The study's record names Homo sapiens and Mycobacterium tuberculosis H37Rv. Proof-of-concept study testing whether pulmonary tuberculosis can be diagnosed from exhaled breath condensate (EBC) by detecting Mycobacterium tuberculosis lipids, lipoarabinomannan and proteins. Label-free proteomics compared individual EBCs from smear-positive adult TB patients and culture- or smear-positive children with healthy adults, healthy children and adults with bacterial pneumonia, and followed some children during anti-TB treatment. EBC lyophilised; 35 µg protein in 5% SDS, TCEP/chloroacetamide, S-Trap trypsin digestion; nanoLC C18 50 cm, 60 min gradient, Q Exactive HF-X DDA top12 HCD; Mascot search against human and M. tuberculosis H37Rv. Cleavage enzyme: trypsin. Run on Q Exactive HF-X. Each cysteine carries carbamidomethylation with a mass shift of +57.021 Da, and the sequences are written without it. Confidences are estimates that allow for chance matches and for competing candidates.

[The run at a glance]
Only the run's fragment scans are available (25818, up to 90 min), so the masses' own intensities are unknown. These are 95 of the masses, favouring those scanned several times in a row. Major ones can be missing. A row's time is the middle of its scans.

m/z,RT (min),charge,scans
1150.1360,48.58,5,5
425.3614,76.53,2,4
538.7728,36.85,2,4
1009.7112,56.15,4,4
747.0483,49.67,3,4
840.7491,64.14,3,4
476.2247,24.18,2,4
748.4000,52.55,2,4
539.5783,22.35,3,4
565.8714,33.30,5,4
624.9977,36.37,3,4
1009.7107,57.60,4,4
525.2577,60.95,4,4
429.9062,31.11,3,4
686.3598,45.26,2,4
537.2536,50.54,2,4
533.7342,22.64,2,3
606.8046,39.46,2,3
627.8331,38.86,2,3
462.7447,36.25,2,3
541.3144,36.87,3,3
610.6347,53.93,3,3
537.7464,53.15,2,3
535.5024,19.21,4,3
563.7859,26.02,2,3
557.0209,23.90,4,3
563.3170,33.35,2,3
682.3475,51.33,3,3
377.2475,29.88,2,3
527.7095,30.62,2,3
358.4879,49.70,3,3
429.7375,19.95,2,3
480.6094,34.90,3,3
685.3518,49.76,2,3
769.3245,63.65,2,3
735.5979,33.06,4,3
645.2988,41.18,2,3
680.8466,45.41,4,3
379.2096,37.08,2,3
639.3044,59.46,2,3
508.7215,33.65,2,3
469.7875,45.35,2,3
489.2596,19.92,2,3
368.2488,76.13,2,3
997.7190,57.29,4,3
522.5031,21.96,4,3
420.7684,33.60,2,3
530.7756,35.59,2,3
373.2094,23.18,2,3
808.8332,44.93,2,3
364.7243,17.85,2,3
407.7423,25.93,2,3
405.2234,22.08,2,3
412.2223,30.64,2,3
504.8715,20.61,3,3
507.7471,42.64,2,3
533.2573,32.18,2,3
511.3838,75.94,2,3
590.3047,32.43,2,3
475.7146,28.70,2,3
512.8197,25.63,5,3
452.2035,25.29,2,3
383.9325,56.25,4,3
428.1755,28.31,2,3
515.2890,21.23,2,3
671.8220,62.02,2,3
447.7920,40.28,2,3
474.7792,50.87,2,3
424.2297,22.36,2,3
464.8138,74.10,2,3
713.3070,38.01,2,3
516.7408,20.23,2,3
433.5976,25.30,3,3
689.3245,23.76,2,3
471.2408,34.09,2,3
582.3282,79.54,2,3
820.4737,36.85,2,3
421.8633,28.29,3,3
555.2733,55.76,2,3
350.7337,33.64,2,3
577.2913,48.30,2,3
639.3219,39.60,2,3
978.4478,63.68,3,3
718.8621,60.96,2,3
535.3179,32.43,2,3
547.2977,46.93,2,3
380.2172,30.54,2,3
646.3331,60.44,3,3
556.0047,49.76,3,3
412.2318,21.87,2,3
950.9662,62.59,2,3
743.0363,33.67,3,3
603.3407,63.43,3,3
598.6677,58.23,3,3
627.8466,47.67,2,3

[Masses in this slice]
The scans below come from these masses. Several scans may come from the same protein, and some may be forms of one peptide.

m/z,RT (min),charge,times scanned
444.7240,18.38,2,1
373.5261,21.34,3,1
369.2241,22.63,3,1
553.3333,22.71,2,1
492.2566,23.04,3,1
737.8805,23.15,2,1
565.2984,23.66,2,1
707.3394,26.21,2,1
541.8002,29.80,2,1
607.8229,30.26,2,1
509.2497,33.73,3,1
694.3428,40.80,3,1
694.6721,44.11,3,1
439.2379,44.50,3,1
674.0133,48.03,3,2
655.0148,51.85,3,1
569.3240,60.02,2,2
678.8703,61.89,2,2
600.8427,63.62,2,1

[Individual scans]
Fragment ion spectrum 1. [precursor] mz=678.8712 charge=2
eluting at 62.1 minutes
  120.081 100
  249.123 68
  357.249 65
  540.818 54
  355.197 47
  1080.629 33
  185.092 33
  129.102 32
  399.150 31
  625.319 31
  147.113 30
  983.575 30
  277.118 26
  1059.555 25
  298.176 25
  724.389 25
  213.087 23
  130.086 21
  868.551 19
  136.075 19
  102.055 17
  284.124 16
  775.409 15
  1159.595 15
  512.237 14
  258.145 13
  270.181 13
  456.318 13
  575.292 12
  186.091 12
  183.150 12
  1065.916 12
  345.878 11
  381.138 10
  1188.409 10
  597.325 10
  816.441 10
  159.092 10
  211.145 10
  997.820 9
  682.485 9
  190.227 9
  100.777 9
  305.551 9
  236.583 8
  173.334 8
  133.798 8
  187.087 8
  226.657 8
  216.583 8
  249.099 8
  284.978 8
Candidate peptides:
1. FEPDADLLVPLK (99%)
Ions assigned: 102.055 [immonium E]; 120.081 [immonium F]; 129.102 [y1-H2O]; 130.086 [y1-NH3]; 147.113 [y1]; 183.150 [int PL-CO]; 185.092 [int PD-CO]; 211.145 [int PL]; 213.087 [int PD]; 249.123 [a2]; 277.118 [b2]; 284.124 [int PDA]; 357.249 [y3]; 399.150 [int PDAD]; 456.318 [y4]; 512.237 [int PDADL]; 540.818 [y10++]; 625.319 [int PDADLL]; 682.485 [y6]; 868.551 [y8]; 983.575 [y9]; 1080.629 [y10]

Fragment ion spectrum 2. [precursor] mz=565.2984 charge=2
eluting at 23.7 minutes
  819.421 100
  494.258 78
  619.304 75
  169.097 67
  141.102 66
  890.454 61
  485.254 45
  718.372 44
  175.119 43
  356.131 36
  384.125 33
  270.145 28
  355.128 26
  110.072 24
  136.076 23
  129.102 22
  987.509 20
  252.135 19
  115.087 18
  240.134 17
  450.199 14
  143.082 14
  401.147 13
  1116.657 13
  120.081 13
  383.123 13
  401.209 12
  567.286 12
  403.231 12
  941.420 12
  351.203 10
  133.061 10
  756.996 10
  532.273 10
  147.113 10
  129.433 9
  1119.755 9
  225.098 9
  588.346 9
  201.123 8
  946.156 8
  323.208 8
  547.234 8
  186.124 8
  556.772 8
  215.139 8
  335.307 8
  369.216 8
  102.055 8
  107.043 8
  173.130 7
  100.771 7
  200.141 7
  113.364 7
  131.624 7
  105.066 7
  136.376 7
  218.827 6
Candidate peptides:
1. AAPATVSELDR (99%)
Ions assigned: 102.055 [immonium E]; 115.087 [a2]; 141.102 [int AP-CO]; 143.082 [b2]; 169.097 [int AP]; 173.130 [int TV-CO]; 175.119 [y1]; 201.123 [int TV]; 240.134 [b3]; 252.135 [int PAT-H2O]; 270.145 [int PAT]; 369.216 [int PATV]; 401.209 [y7-H2O++]; 403.231 [y3]; 485.254 [y9-H2O++]; 494.258 [y9++]; 532.273 [y4]; 619.304 [y5]; 718.372 [y6]; 819.421 [y7]; 890.454 [y8]; 987.509 [y9]

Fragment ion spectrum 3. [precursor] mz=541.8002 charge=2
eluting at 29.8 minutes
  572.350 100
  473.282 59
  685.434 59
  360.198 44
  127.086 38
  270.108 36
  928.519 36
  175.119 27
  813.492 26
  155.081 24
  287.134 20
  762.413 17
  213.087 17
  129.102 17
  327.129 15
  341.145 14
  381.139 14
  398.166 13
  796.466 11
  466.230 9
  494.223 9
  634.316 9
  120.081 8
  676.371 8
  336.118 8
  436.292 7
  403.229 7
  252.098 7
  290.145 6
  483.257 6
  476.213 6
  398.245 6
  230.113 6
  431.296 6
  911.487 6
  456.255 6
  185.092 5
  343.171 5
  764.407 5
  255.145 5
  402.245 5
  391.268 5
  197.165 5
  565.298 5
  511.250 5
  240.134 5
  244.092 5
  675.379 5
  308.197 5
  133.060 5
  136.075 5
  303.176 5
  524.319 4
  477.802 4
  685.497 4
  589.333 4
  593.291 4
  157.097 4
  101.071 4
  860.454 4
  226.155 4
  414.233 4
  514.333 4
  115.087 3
Candidate peptides:
1. GPDQLVIGQR (99%)
Ions assigned: 101.071 [immonium Q]; 127.086 [a2]; 155.081 [b2]; 175.119 [y1]; 185.092 [int PD-CO]; 213.087 [int PD]; 244.092 [int DQ]; 252.098 [b3-H2O]; 270.108 [b3]; 303.176 [y2]; 341.145 [int PDQ]; 343.171 [y3-NH3]; 360.198 [y3]; 381.139 [b4-NH3]; 398.166 [b4]; 456.255 [y4-NH3]; 473.282 [y4]; 483.257 [a5]; 494.223 [b5-NH3]; 511.250 [b5]; 572.350 [y5]; 593.291 [b6-NH3]; 685.434 [y6]; 762.413 [b8-H2O]; 796.466 [y7-NH3]; 813.492 [y7]; 911.487 [y8-NH3]; 928.519 [y8]

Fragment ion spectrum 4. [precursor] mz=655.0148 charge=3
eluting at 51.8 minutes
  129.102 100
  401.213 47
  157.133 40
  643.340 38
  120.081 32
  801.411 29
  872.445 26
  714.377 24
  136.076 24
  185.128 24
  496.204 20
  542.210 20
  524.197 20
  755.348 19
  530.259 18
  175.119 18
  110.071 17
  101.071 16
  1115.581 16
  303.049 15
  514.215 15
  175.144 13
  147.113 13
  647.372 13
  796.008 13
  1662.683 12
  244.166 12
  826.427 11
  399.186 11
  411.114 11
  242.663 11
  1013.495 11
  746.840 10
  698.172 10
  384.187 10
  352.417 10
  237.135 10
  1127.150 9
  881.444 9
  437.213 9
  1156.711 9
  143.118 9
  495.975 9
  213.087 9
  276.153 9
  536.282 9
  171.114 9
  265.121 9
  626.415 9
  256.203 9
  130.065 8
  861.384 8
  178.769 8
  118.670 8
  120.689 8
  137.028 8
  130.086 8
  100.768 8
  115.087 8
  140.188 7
Candidate peptides:
1. ALQDLAHVGSVASALEPER (99%)
Ions assigned: 101.071 [immonium Q]; 110.071 [immonium H]; 157.133 [a2]; 175.119 [y1]; 185.128 [b2]; 384.187 [y3-NH3]; 401.213 [y3]; 437.213 [int DLAH]; 530.259 [y4]; 643.340 [y5]; 714.377 [y6]; 801.411 [y7]; 872.445 [y8]; 881.444 [y17-NH3++]

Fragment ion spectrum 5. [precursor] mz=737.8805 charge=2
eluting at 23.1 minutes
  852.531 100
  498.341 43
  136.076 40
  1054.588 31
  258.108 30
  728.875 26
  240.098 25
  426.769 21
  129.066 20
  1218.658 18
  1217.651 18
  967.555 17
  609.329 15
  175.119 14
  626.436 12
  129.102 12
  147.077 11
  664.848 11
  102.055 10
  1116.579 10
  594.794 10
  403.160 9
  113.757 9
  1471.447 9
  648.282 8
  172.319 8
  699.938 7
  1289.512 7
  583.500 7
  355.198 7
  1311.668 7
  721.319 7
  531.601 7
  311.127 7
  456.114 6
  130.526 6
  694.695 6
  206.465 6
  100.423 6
Candidate peptides:
1. EQYSDPEKPILR (99%)
Ions assigned: 102.055 [a1]; 136.076 [immonium Y]; 175.119 [y1]; 240.098 [b2-H2O]; 258.108 [b2]; 355.198 [int PEK]; 403.160 [b3-H2O]; 426.769 [y7++]; 498.341 [y4]; 609.329 [y10++]; 626.436 [y5]; 664.848 [y11-NH3++]; 728.875 [p-H2O++]; 852.531 [y7]; 967.555 [y8]; 1054.588 [y9]; 1217.651 [y10]; 1218.658 [y10 13C]

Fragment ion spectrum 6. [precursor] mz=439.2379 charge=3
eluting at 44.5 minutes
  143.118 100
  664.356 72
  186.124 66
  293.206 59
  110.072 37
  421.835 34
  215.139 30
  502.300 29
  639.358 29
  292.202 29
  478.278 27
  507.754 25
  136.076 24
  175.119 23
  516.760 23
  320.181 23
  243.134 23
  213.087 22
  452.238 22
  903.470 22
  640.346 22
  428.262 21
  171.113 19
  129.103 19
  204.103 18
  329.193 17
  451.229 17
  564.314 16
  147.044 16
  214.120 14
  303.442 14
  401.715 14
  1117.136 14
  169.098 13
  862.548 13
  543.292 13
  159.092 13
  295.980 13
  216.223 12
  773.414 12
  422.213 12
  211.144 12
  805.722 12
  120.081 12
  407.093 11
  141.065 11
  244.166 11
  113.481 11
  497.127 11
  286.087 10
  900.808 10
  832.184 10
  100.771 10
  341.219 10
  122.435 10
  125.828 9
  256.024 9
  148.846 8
Candidate peptides:
1. GLLETYHDVLR (99%)
Ions assigned: 110.072 [immonium H]; 136.076 [immonium Y]; 143.118 [a2]; 171.113 [b2]; 175.119 [y1]; 320.181 [y5++]; 401.715 [y6++]; 452.238 [y7++]; 502.300 [y4]; 507.754 [y8-H2O++]; 516.760 [y8++]; 639.358 [y5]; 903.470 [y7]

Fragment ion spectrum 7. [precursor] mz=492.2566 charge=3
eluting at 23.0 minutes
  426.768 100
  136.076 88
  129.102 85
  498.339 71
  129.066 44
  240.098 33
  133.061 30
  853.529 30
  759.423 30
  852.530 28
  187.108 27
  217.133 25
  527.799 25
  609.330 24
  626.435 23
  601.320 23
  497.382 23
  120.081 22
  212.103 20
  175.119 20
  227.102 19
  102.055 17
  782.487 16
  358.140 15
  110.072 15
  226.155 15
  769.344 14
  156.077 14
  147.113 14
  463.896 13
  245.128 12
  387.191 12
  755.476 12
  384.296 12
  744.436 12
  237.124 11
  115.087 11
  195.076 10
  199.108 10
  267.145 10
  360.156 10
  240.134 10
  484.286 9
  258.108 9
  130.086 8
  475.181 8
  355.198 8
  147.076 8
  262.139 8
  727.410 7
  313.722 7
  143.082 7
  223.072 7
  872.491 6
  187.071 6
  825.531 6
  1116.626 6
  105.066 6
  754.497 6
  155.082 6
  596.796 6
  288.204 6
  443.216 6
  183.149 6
The same neutral mass as scan 5, at another charge and at about the same time. Shared peaks include that scan's b2, y1, y4, y5, y7, y7++ and y10++.
Candidate peptides:
1. EQYSDPEKPILR (99%)
Ions assigned: 102.055 [a1]; 136.076 [immonium Y]; 175.119 [y1]; 240.098 [b2-H2O]; 258.108 [b2]; 288.204 [y2]; 313.722 [y5++]; 355.198 [int PEK]; 426.768 [y7++]; 484.286 [y8++]; 498.339 [y4]; 527.799 [y9++]; 609.330 [y10++]; 626.435 [y5]; 755.476 [y6]; 852.530 [y7]; 853.529 [y7 13C]

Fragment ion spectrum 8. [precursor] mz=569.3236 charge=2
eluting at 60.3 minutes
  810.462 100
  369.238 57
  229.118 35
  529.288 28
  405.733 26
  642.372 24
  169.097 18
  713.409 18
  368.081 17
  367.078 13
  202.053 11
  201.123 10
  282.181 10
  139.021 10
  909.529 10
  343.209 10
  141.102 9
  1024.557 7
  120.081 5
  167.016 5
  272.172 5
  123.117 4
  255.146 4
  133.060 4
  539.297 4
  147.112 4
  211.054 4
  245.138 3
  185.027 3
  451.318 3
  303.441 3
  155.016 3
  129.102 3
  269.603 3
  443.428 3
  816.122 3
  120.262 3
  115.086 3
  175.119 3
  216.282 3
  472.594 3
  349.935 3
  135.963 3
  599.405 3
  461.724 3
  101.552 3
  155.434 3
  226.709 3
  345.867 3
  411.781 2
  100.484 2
Candidate peptides:
1. LDVPALWAPR (99%)
Ions assigned: 141.102 [int PA-CO]; 169.097 [int PA]; 175.119 [y1]; 201.123 [a2]; 229.118 [b2]; 255.146 [y2-NH3]; 272.172 [y2]; 282.181 [int PAL]; 343.209 [y3]; 405.733 [y7++]; 529.288 [y4]; 539.297 [int PALWA]; 642.372 [y5]; 713.409 [y6]; 810.462 [y7]; 909.529 [y8]; 1024.557 [y9]

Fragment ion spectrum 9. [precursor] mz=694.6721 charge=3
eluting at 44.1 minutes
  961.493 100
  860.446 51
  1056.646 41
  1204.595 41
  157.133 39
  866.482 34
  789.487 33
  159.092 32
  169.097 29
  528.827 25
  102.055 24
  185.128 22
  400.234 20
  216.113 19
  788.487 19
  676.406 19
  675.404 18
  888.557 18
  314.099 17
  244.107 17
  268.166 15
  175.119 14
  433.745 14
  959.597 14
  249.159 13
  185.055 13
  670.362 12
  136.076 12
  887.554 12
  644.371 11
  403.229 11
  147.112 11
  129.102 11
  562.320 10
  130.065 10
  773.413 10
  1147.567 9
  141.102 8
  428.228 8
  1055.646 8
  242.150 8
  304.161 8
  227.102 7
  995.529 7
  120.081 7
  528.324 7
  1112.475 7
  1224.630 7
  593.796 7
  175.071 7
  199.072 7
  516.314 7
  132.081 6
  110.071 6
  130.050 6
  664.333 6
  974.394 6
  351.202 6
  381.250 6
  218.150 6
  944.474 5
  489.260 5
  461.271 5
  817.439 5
Candidate peptides:
1. VN[+0.9840]DTADEIDLEPVSHSALR (70%)
2. something unlisted (30%)
Ions assigned: 102.055 [immonium E]; 110.071 [immonium H]; 175.119 [y1]; 433.745 [y8++]; 489.260 [y9-H2O++]; 670.362 [y6]; 866.482 [y8]; 974.394 [b9]; 995.529 [y9]

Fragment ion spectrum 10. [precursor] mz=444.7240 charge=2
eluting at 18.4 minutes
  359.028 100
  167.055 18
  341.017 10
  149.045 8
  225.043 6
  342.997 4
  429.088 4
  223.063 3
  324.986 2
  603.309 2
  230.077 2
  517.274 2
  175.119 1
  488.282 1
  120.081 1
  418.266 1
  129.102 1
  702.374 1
Candidate peptides:
1. ADVDAIER (90%)
Ions assigned: 175.119 [y1]; 488.282 [y4]; 603.309 [y5]; 702.374 [y6]

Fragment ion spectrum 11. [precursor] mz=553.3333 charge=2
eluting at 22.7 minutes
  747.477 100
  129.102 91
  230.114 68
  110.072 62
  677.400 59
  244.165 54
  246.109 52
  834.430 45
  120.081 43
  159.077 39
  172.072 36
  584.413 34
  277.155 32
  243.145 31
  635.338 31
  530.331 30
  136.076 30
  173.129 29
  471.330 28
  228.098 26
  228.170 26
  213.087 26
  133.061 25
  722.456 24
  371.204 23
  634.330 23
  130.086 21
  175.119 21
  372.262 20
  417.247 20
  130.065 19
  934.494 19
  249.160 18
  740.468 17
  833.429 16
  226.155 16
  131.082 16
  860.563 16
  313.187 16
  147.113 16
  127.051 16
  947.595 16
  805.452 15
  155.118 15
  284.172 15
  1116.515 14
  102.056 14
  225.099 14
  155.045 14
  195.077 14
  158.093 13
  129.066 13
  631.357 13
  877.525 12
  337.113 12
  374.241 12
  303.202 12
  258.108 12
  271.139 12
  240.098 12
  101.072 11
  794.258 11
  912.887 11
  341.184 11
Candidate peptides:
1. TGSIYIVKPK (99%)
Ions assigned: 129.102 [y1-H2O]; 130.086 [y1-NH3]; 131.082 [a2]; 136.076 [immonium Y]; 147.113 [y1]; 159.077 [b2]; 226.155 [y2-H2O]; 228.098 [b3-H2O]; 244.165 [y2]; 246.109 [b3]; 341.184 [b4-H2O]; 372.262 [y3]; 374.241 [y6++]; 471.330 [y4]; 584.413 [y5]; 635.338 [b6]; 747.477 [y6]; 860.563 [y7]; 947.595 [y8]

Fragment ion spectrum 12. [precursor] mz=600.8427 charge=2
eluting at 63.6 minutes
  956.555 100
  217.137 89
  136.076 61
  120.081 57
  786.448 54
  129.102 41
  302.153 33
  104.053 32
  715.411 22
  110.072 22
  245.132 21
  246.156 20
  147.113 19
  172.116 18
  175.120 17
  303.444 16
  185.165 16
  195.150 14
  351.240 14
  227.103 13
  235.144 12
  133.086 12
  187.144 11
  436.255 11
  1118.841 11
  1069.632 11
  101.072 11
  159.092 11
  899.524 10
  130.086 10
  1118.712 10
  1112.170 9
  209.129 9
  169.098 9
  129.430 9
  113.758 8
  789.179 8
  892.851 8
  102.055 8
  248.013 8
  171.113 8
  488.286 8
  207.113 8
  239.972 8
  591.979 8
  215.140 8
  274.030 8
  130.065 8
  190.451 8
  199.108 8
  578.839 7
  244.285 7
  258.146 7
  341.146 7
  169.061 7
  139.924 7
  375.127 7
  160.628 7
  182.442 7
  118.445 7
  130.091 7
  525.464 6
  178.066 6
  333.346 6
Candidate peptides:
1. MLGLANLIEAR (99%)
Ions assigned: 102.055 [immonium E]; 104.053 [immonium M]; 175.120 [y1]; 217.137 [a2]; 245.132 [b2]; 246.156 [y2]; 302.153 [b3]; 488.286 [y4]; 715.411 [y6]; 786.448 [y7]; 899.524 [y8]; 956.555 [y9]; 1069.632 [y10]

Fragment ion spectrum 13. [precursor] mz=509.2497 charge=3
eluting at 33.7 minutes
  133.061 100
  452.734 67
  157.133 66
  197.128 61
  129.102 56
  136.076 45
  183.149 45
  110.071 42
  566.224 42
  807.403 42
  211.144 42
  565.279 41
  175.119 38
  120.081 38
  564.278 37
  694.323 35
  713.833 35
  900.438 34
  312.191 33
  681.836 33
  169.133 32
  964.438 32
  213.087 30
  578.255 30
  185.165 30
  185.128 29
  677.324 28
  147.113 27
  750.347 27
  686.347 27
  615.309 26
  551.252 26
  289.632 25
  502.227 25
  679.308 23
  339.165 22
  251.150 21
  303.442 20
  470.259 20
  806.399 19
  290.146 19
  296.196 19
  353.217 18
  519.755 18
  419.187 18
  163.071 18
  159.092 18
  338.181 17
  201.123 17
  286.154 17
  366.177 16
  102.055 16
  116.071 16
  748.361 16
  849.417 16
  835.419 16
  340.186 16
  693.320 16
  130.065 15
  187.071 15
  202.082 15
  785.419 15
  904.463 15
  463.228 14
Candidate peptides:
1. VPDIHDVALM[+15.9949]EDR (99%)
Ions assigned: 102.055 [immonium E]; 110.071 [immonium H]; 169.133 [a2]; 175.119 [y1]; 197.128 [b2]; 290.146 [y2]; 339.165 [b6++]; 366.177 [int DIH]; 419.187 [y3]; 463.228 [int PDIH]; 502.227 [y4-CH4SO]; 551.252 [y9++]; 566.224 [y4]; 578.255 [int PDIHD]; 615.309 [y5-CH4SO]; 677.324 [b6]; 679.308 [y5]; 681.836 [y12-CH4SO++]; 686.347 [y6-CH4SO]; 713.833 [y12++]; 750.347 [y6]; 785.419 [y7-CH4SO]; 849.417 [y7]; 900.438 [y8-CH4SO]; 964.438 [y8]

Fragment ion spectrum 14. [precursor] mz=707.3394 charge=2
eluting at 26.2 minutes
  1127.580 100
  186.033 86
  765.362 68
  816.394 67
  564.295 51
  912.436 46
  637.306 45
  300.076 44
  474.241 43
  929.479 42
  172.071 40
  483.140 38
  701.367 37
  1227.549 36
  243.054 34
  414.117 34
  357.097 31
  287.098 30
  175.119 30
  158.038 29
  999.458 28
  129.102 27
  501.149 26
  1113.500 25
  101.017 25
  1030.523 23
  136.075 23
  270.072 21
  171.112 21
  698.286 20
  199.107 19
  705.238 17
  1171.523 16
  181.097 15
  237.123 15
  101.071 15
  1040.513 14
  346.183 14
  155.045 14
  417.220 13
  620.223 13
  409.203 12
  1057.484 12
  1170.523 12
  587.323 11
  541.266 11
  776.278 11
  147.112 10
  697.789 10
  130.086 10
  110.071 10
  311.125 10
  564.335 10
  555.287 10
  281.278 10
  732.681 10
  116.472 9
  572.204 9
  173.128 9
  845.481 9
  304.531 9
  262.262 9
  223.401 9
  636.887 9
Candidate peptides:
1. NGDPTIDNLGAGNR (99%)
Ions assigned: 155.045 [b2-NH3]; 172.071 [b2]; 175.119 [y1]; 270.072 [b3-NH3]; 287.098 [b3]; 346.183 [y3]; 417.220 [y4]; 474.241 [y5]; 555.287 [y11-H2O++]; 564.295 [y11++]; 587.323 [y6]; 701.367 [y7]; 816.394 [y8]; 929.479 [y9]; 1030.523 [y10]; 1127.580 [y11]

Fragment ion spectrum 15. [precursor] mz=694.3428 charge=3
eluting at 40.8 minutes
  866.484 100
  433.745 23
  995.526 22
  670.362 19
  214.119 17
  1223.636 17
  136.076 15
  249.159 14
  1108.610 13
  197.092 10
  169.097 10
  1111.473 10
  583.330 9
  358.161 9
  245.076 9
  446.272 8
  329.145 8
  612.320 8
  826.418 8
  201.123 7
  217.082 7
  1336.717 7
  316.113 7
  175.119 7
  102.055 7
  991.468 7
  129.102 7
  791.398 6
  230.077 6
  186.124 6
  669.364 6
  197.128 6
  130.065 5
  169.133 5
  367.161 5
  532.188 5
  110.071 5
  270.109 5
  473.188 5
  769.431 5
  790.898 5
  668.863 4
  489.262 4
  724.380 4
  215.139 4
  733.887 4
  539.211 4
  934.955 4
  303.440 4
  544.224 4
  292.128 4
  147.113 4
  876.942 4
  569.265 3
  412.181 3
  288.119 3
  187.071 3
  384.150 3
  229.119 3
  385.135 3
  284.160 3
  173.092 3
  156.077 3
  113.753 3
Candidate peptides:
1. VNDTADEIDLEPVSHSALR (99%)
Ions assigned: 102.055 [immonium E]; 110.071 [immonium H]; 169.133 [int PV-CO]; 173.092 [int TA]; 175.119 [y1]; 186.124 [a2]; 187.071 [int AD]; 197.092 [b2-NH3]; 197.128 [int PV]; 201.123 [int ID-CO]; 214.119 [b2]; 217.082 [int DT]; 229.119 [int ID]; 230.077 [int ND]; 245.076 [int DE]; 270.109 [int DTA-H2O]; 284.160 [int PVS]; 288.119 [int DTA]; 316.113 [int ADE]; 329.145 [b3]; 358.161 [int DEI]; 412.181 [b4-H2O]; 433.745 [y8++]; 446.272 [y4]; 473.188 [int DEID]; 489.262 [y9-H2O++]; 583.330 [y5]; 612.320 [y11++]; 668.863 [y12++]; 669.364 [y12++ 13C]; 670.362 [y6]; 724.380 [y13-H2O++]; 769.431 [y7]; 790.898 [y14++]; 791.398 [y14++ 13C]; 826.418 [y15++]; 866.484 [y8]; 876.942 [y16++]; 991.468 [y18++]; 995.526 [y9]; 1108.610 [y10]; 1223.636 [y11]; 1336.717 [y12]

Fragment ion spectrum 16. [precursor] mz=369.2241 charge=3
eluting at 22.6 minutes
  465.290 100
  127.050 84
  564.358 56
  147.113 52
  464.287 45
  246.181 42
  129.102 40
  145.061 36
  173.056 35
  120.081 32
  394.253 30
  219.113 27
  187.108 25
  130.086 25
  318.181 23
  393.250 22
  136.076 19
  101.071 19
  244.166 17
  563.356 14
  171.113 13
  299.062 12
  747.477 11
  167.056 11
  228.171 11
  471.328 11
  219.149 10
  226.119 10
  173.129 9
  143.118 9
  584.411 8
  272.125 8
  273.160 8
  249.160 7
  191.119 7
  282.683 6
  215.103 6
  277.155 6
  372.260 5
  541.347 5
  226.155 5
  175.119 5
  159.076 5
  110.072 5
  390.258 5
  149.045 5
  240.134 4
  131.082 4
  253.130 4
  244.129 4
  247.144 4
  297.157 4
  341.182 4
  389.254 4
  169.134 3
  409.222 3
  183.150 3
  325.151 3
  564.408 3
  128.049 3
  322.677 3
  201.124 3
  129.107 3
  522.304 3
Same neutral mass as scan 11, in a different charge state and at about the same time. The peaks in common include that scan's b2, y1, y2, y3, y4, y5 and y6.
Candidate peptides:
1. TGSIYIVKPK (99%)
Ions assigned: 129.102 [y1-H2O]; 130.086 [y1-NH3]; 131.082 [a2]; 136.076 [immonium Y]; 147.113 [y1]; 159.076 [b2]; 226.155 [y2-H2O]; 244.166 [y2]; 341.182 [b4-H2O]; 372.260 [y3]; 465.290 [y8-H2O++]; 471.328 [y4]; 584.411 [y5]; 747.477 [y6]

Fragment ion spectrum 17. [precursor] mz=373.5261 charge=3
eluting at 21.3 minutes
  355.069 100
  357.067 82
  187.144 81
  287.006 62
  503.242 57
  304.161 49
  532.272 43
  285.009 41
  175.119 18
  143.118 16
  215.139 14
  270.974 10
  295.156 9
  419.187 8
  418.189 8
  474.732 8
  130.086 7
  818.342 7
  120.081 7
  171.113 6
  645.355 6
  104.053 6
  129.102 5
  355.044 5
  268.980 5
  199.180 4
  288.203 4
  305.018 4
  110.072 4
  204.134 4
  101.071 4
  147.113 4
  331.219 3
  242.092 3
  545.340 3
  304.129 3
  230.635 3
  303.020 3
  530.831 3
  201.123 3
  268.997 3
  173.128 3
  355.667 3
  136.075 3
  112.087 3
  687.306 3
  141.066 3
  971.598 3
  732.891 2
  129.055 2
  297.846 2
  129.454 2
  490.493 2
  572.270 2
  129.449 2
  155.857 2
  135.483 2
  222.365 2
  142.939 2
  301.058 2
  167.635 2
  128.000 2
Candidate peptides:
1. IGIMDEERR (99%)
Ions assigned: 104.053 [immonium M]; 112.087 [immonium R-NH3]; 143.118 [a2]; 171.113 [b2]; 175.119 [y1]; 230.635 [y3++]; 295.156 [y4++]; 331.219 [y2]; 418.189 [y6++]; 474.732 [y7++]; 503.242 [y8++]; 687.306 [y5-NH3]; 818.342 [y6-NH3]

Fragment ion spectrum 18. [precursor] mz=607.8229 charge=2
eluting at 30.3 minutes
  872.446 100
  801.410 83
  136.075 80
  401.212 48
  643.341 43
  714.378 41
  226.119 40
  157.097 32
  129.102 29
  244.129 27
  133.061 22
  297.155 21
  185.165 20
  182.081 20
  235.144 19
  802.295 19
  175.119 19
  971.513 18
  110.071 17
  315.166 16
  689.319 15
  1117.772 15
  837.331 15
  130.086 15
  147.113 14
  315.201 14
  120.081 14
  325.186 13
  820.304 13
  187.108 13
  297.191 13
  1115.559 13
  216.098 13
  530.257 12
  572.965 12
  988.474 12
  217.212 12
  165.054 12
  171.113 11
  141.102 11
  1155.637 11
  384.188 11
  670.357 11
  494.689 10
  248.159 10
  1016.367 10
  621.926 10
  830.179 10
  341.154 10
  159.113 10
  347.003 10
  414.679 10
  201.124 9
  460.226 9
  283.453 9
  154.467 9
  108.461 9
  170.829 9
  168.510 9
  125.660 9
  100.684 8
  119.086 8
Compared with scan 4, this peptide measures about 748.39 Da lighter. Recurring here: that scan's y1, y3, y4, y5, y6, y7 and y8.
Candidate peptides:
1. VGSVASALEPER (99%)
Ions assigned: 129.102 [a2]; 157.097 [b2]; 159.113 [int SV-CO]; 171.113 [int VA]; 175.119 [y1]; 187.108 [int SV]; 226.119 [b3-H2O]; 244.129 [b3]; 315.166 [int GSVA]; 325.186 [b4-H2O]; 384.188 [y3-NH3]; 401.212 [y3]; 530.257 [y4]; 643.341 [y5]; 714.378 [y6]; 801.410 [y7]; 872.446 [y8]; 971.513 [y9]; 1115.559 [y11]

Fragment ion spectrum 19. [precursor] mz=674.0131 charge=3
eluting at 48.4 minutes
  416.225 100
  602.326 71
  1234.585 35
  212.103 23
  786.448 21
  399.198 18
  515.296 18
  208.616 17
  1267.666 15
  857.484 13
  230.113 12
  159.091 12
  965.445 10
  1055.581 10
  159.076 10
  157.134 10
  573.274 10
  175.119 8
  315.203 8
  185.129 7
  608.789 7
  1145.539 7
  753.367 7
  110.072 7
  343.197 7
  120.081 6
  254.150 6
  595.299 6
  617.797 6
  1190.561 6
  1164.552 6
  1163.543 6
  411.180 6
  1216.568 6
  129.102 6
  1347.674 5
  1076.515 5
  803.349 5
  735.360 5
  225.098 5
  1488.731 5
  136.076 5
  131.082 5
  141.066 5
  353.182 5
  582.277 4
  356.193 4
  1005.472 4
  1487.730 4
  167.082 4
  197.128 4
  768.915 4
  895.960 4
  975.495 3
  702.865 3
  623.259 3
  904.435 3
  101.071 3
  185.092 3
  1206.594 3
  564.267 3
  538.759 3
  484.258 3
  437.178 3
Candidate peptides:
1. ASALWSHPDPTALASVPGSR (99%)
Ions assigned: 110.072 [immonium H]; 131.082 [a2]; 141.066 [b2-H2O]; 157.134 [int AL-CO]; 159.076 [b2]; 159.091 [immonium W]; 175.119 [y1]; 185.129 [int AL]; 197.128 [int VP]; 208.616 [y4++]; 212.103 [b3-H2O]; 225.098 [int SH]; 230.113 [b3]; 254.150 [int VPG]; 315.203 [a4]; 343.197 [b4]; 399.198 [y4-NH3]; 411.180 [int WSH]; 416.225 [y4]; 437.178 [int SHPD]; 515.296 [y5]; 573.274 [b11-H2O++]; 582.277 [b11++]; 602.326 [y6]; 608.789 [b12-H2O++]; 617.797 [b12++]; 702.865 [y14++]; 735.360 [b7-H2O]; 753.367 [b7]; 786.448 [y8]; 857.484 [y9]; 895.960 [y17++]; 965.445 [b9]; 1055.581 [y11]; 1145.539 [b11-H2O]; 1163.543 [b11]; 1164.552 [b11 13C]; 1206.594 [a12]; 1216.568 [b12-H2O]; 1234.585 [b12]; 1267.666 [y13]; 1347.674 [b13]; 1487.730 [b15-H2O]; 1488.731 [b15-H2O 13C]

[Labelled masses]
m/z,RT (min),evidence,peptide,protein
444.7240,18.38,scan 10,ADVDAIER,ilvD
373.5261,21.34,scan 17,IGIMDEERR,glcB
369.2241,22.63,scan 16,TGSIYIVKPK,glcB
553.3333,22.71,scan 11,TGSIYIVKPK,glcB
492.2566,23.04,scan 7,EQYSDPEKPILR,eccC3
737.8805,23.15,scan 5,EQYSDPEKPILR,eccC3
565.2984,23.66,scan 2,AAPATVSELDR,rpsF
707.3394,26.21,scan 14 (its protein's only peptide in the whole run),NGDPTIDNLGAGNR,Conserved threonine rich protein (I6WZ30) (rests on one peptide)
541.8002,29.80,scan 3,GPDQLVIGQR,eccC3
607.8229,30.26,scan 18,VGSVASALEPER,eccC3
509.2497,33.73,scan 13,VPDIHDVALM[+15.9949]EDR,glcB
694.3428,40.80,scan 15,VNDTADEIDLEPVSHSALR,eccC3
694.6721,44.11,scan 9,VN[+0.9840]DTADEIDLEPVSHSALR (uncertain),"eccC3, if the peptide is right"
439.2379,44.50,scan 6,GLLETYHDVLR,pgk
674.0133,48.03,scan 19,ASALWSHPDPTALASVPGSR,eccC3
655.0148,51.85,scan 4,ALQDLAHVGSVASALEPER,eccC3
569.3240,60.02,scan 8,LDVPALWAPR,eccC3
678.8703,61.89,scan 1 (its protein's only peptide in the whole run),FEPDADLLVPLK,purQ (rests on one peptide)
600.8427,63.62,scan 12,MLGLANLIEAR,eccC3

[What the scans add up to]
- Scans 3, 4, 5, 7, 8, 12, 15, 18 and 19: 8 peptides of ESX-3 secretion system protein EccC3 (eccC3, P9WNA9, Mycobacterium tuberculosis). These scans cover residues 124-143, 173-191, 350-361, 431-440, 869-887, 1077-1086 and 1166-1176 of its 1330 residues. Scan 9 may belong here too.
- Scans 11, 13, 16 and 17: 3 peptides of Malate synthase G (glcB, P9WK17, Mycobacterium tuberculosis). These scans cover residues 390-399, 429-437 and 622-634 of its 741 residues.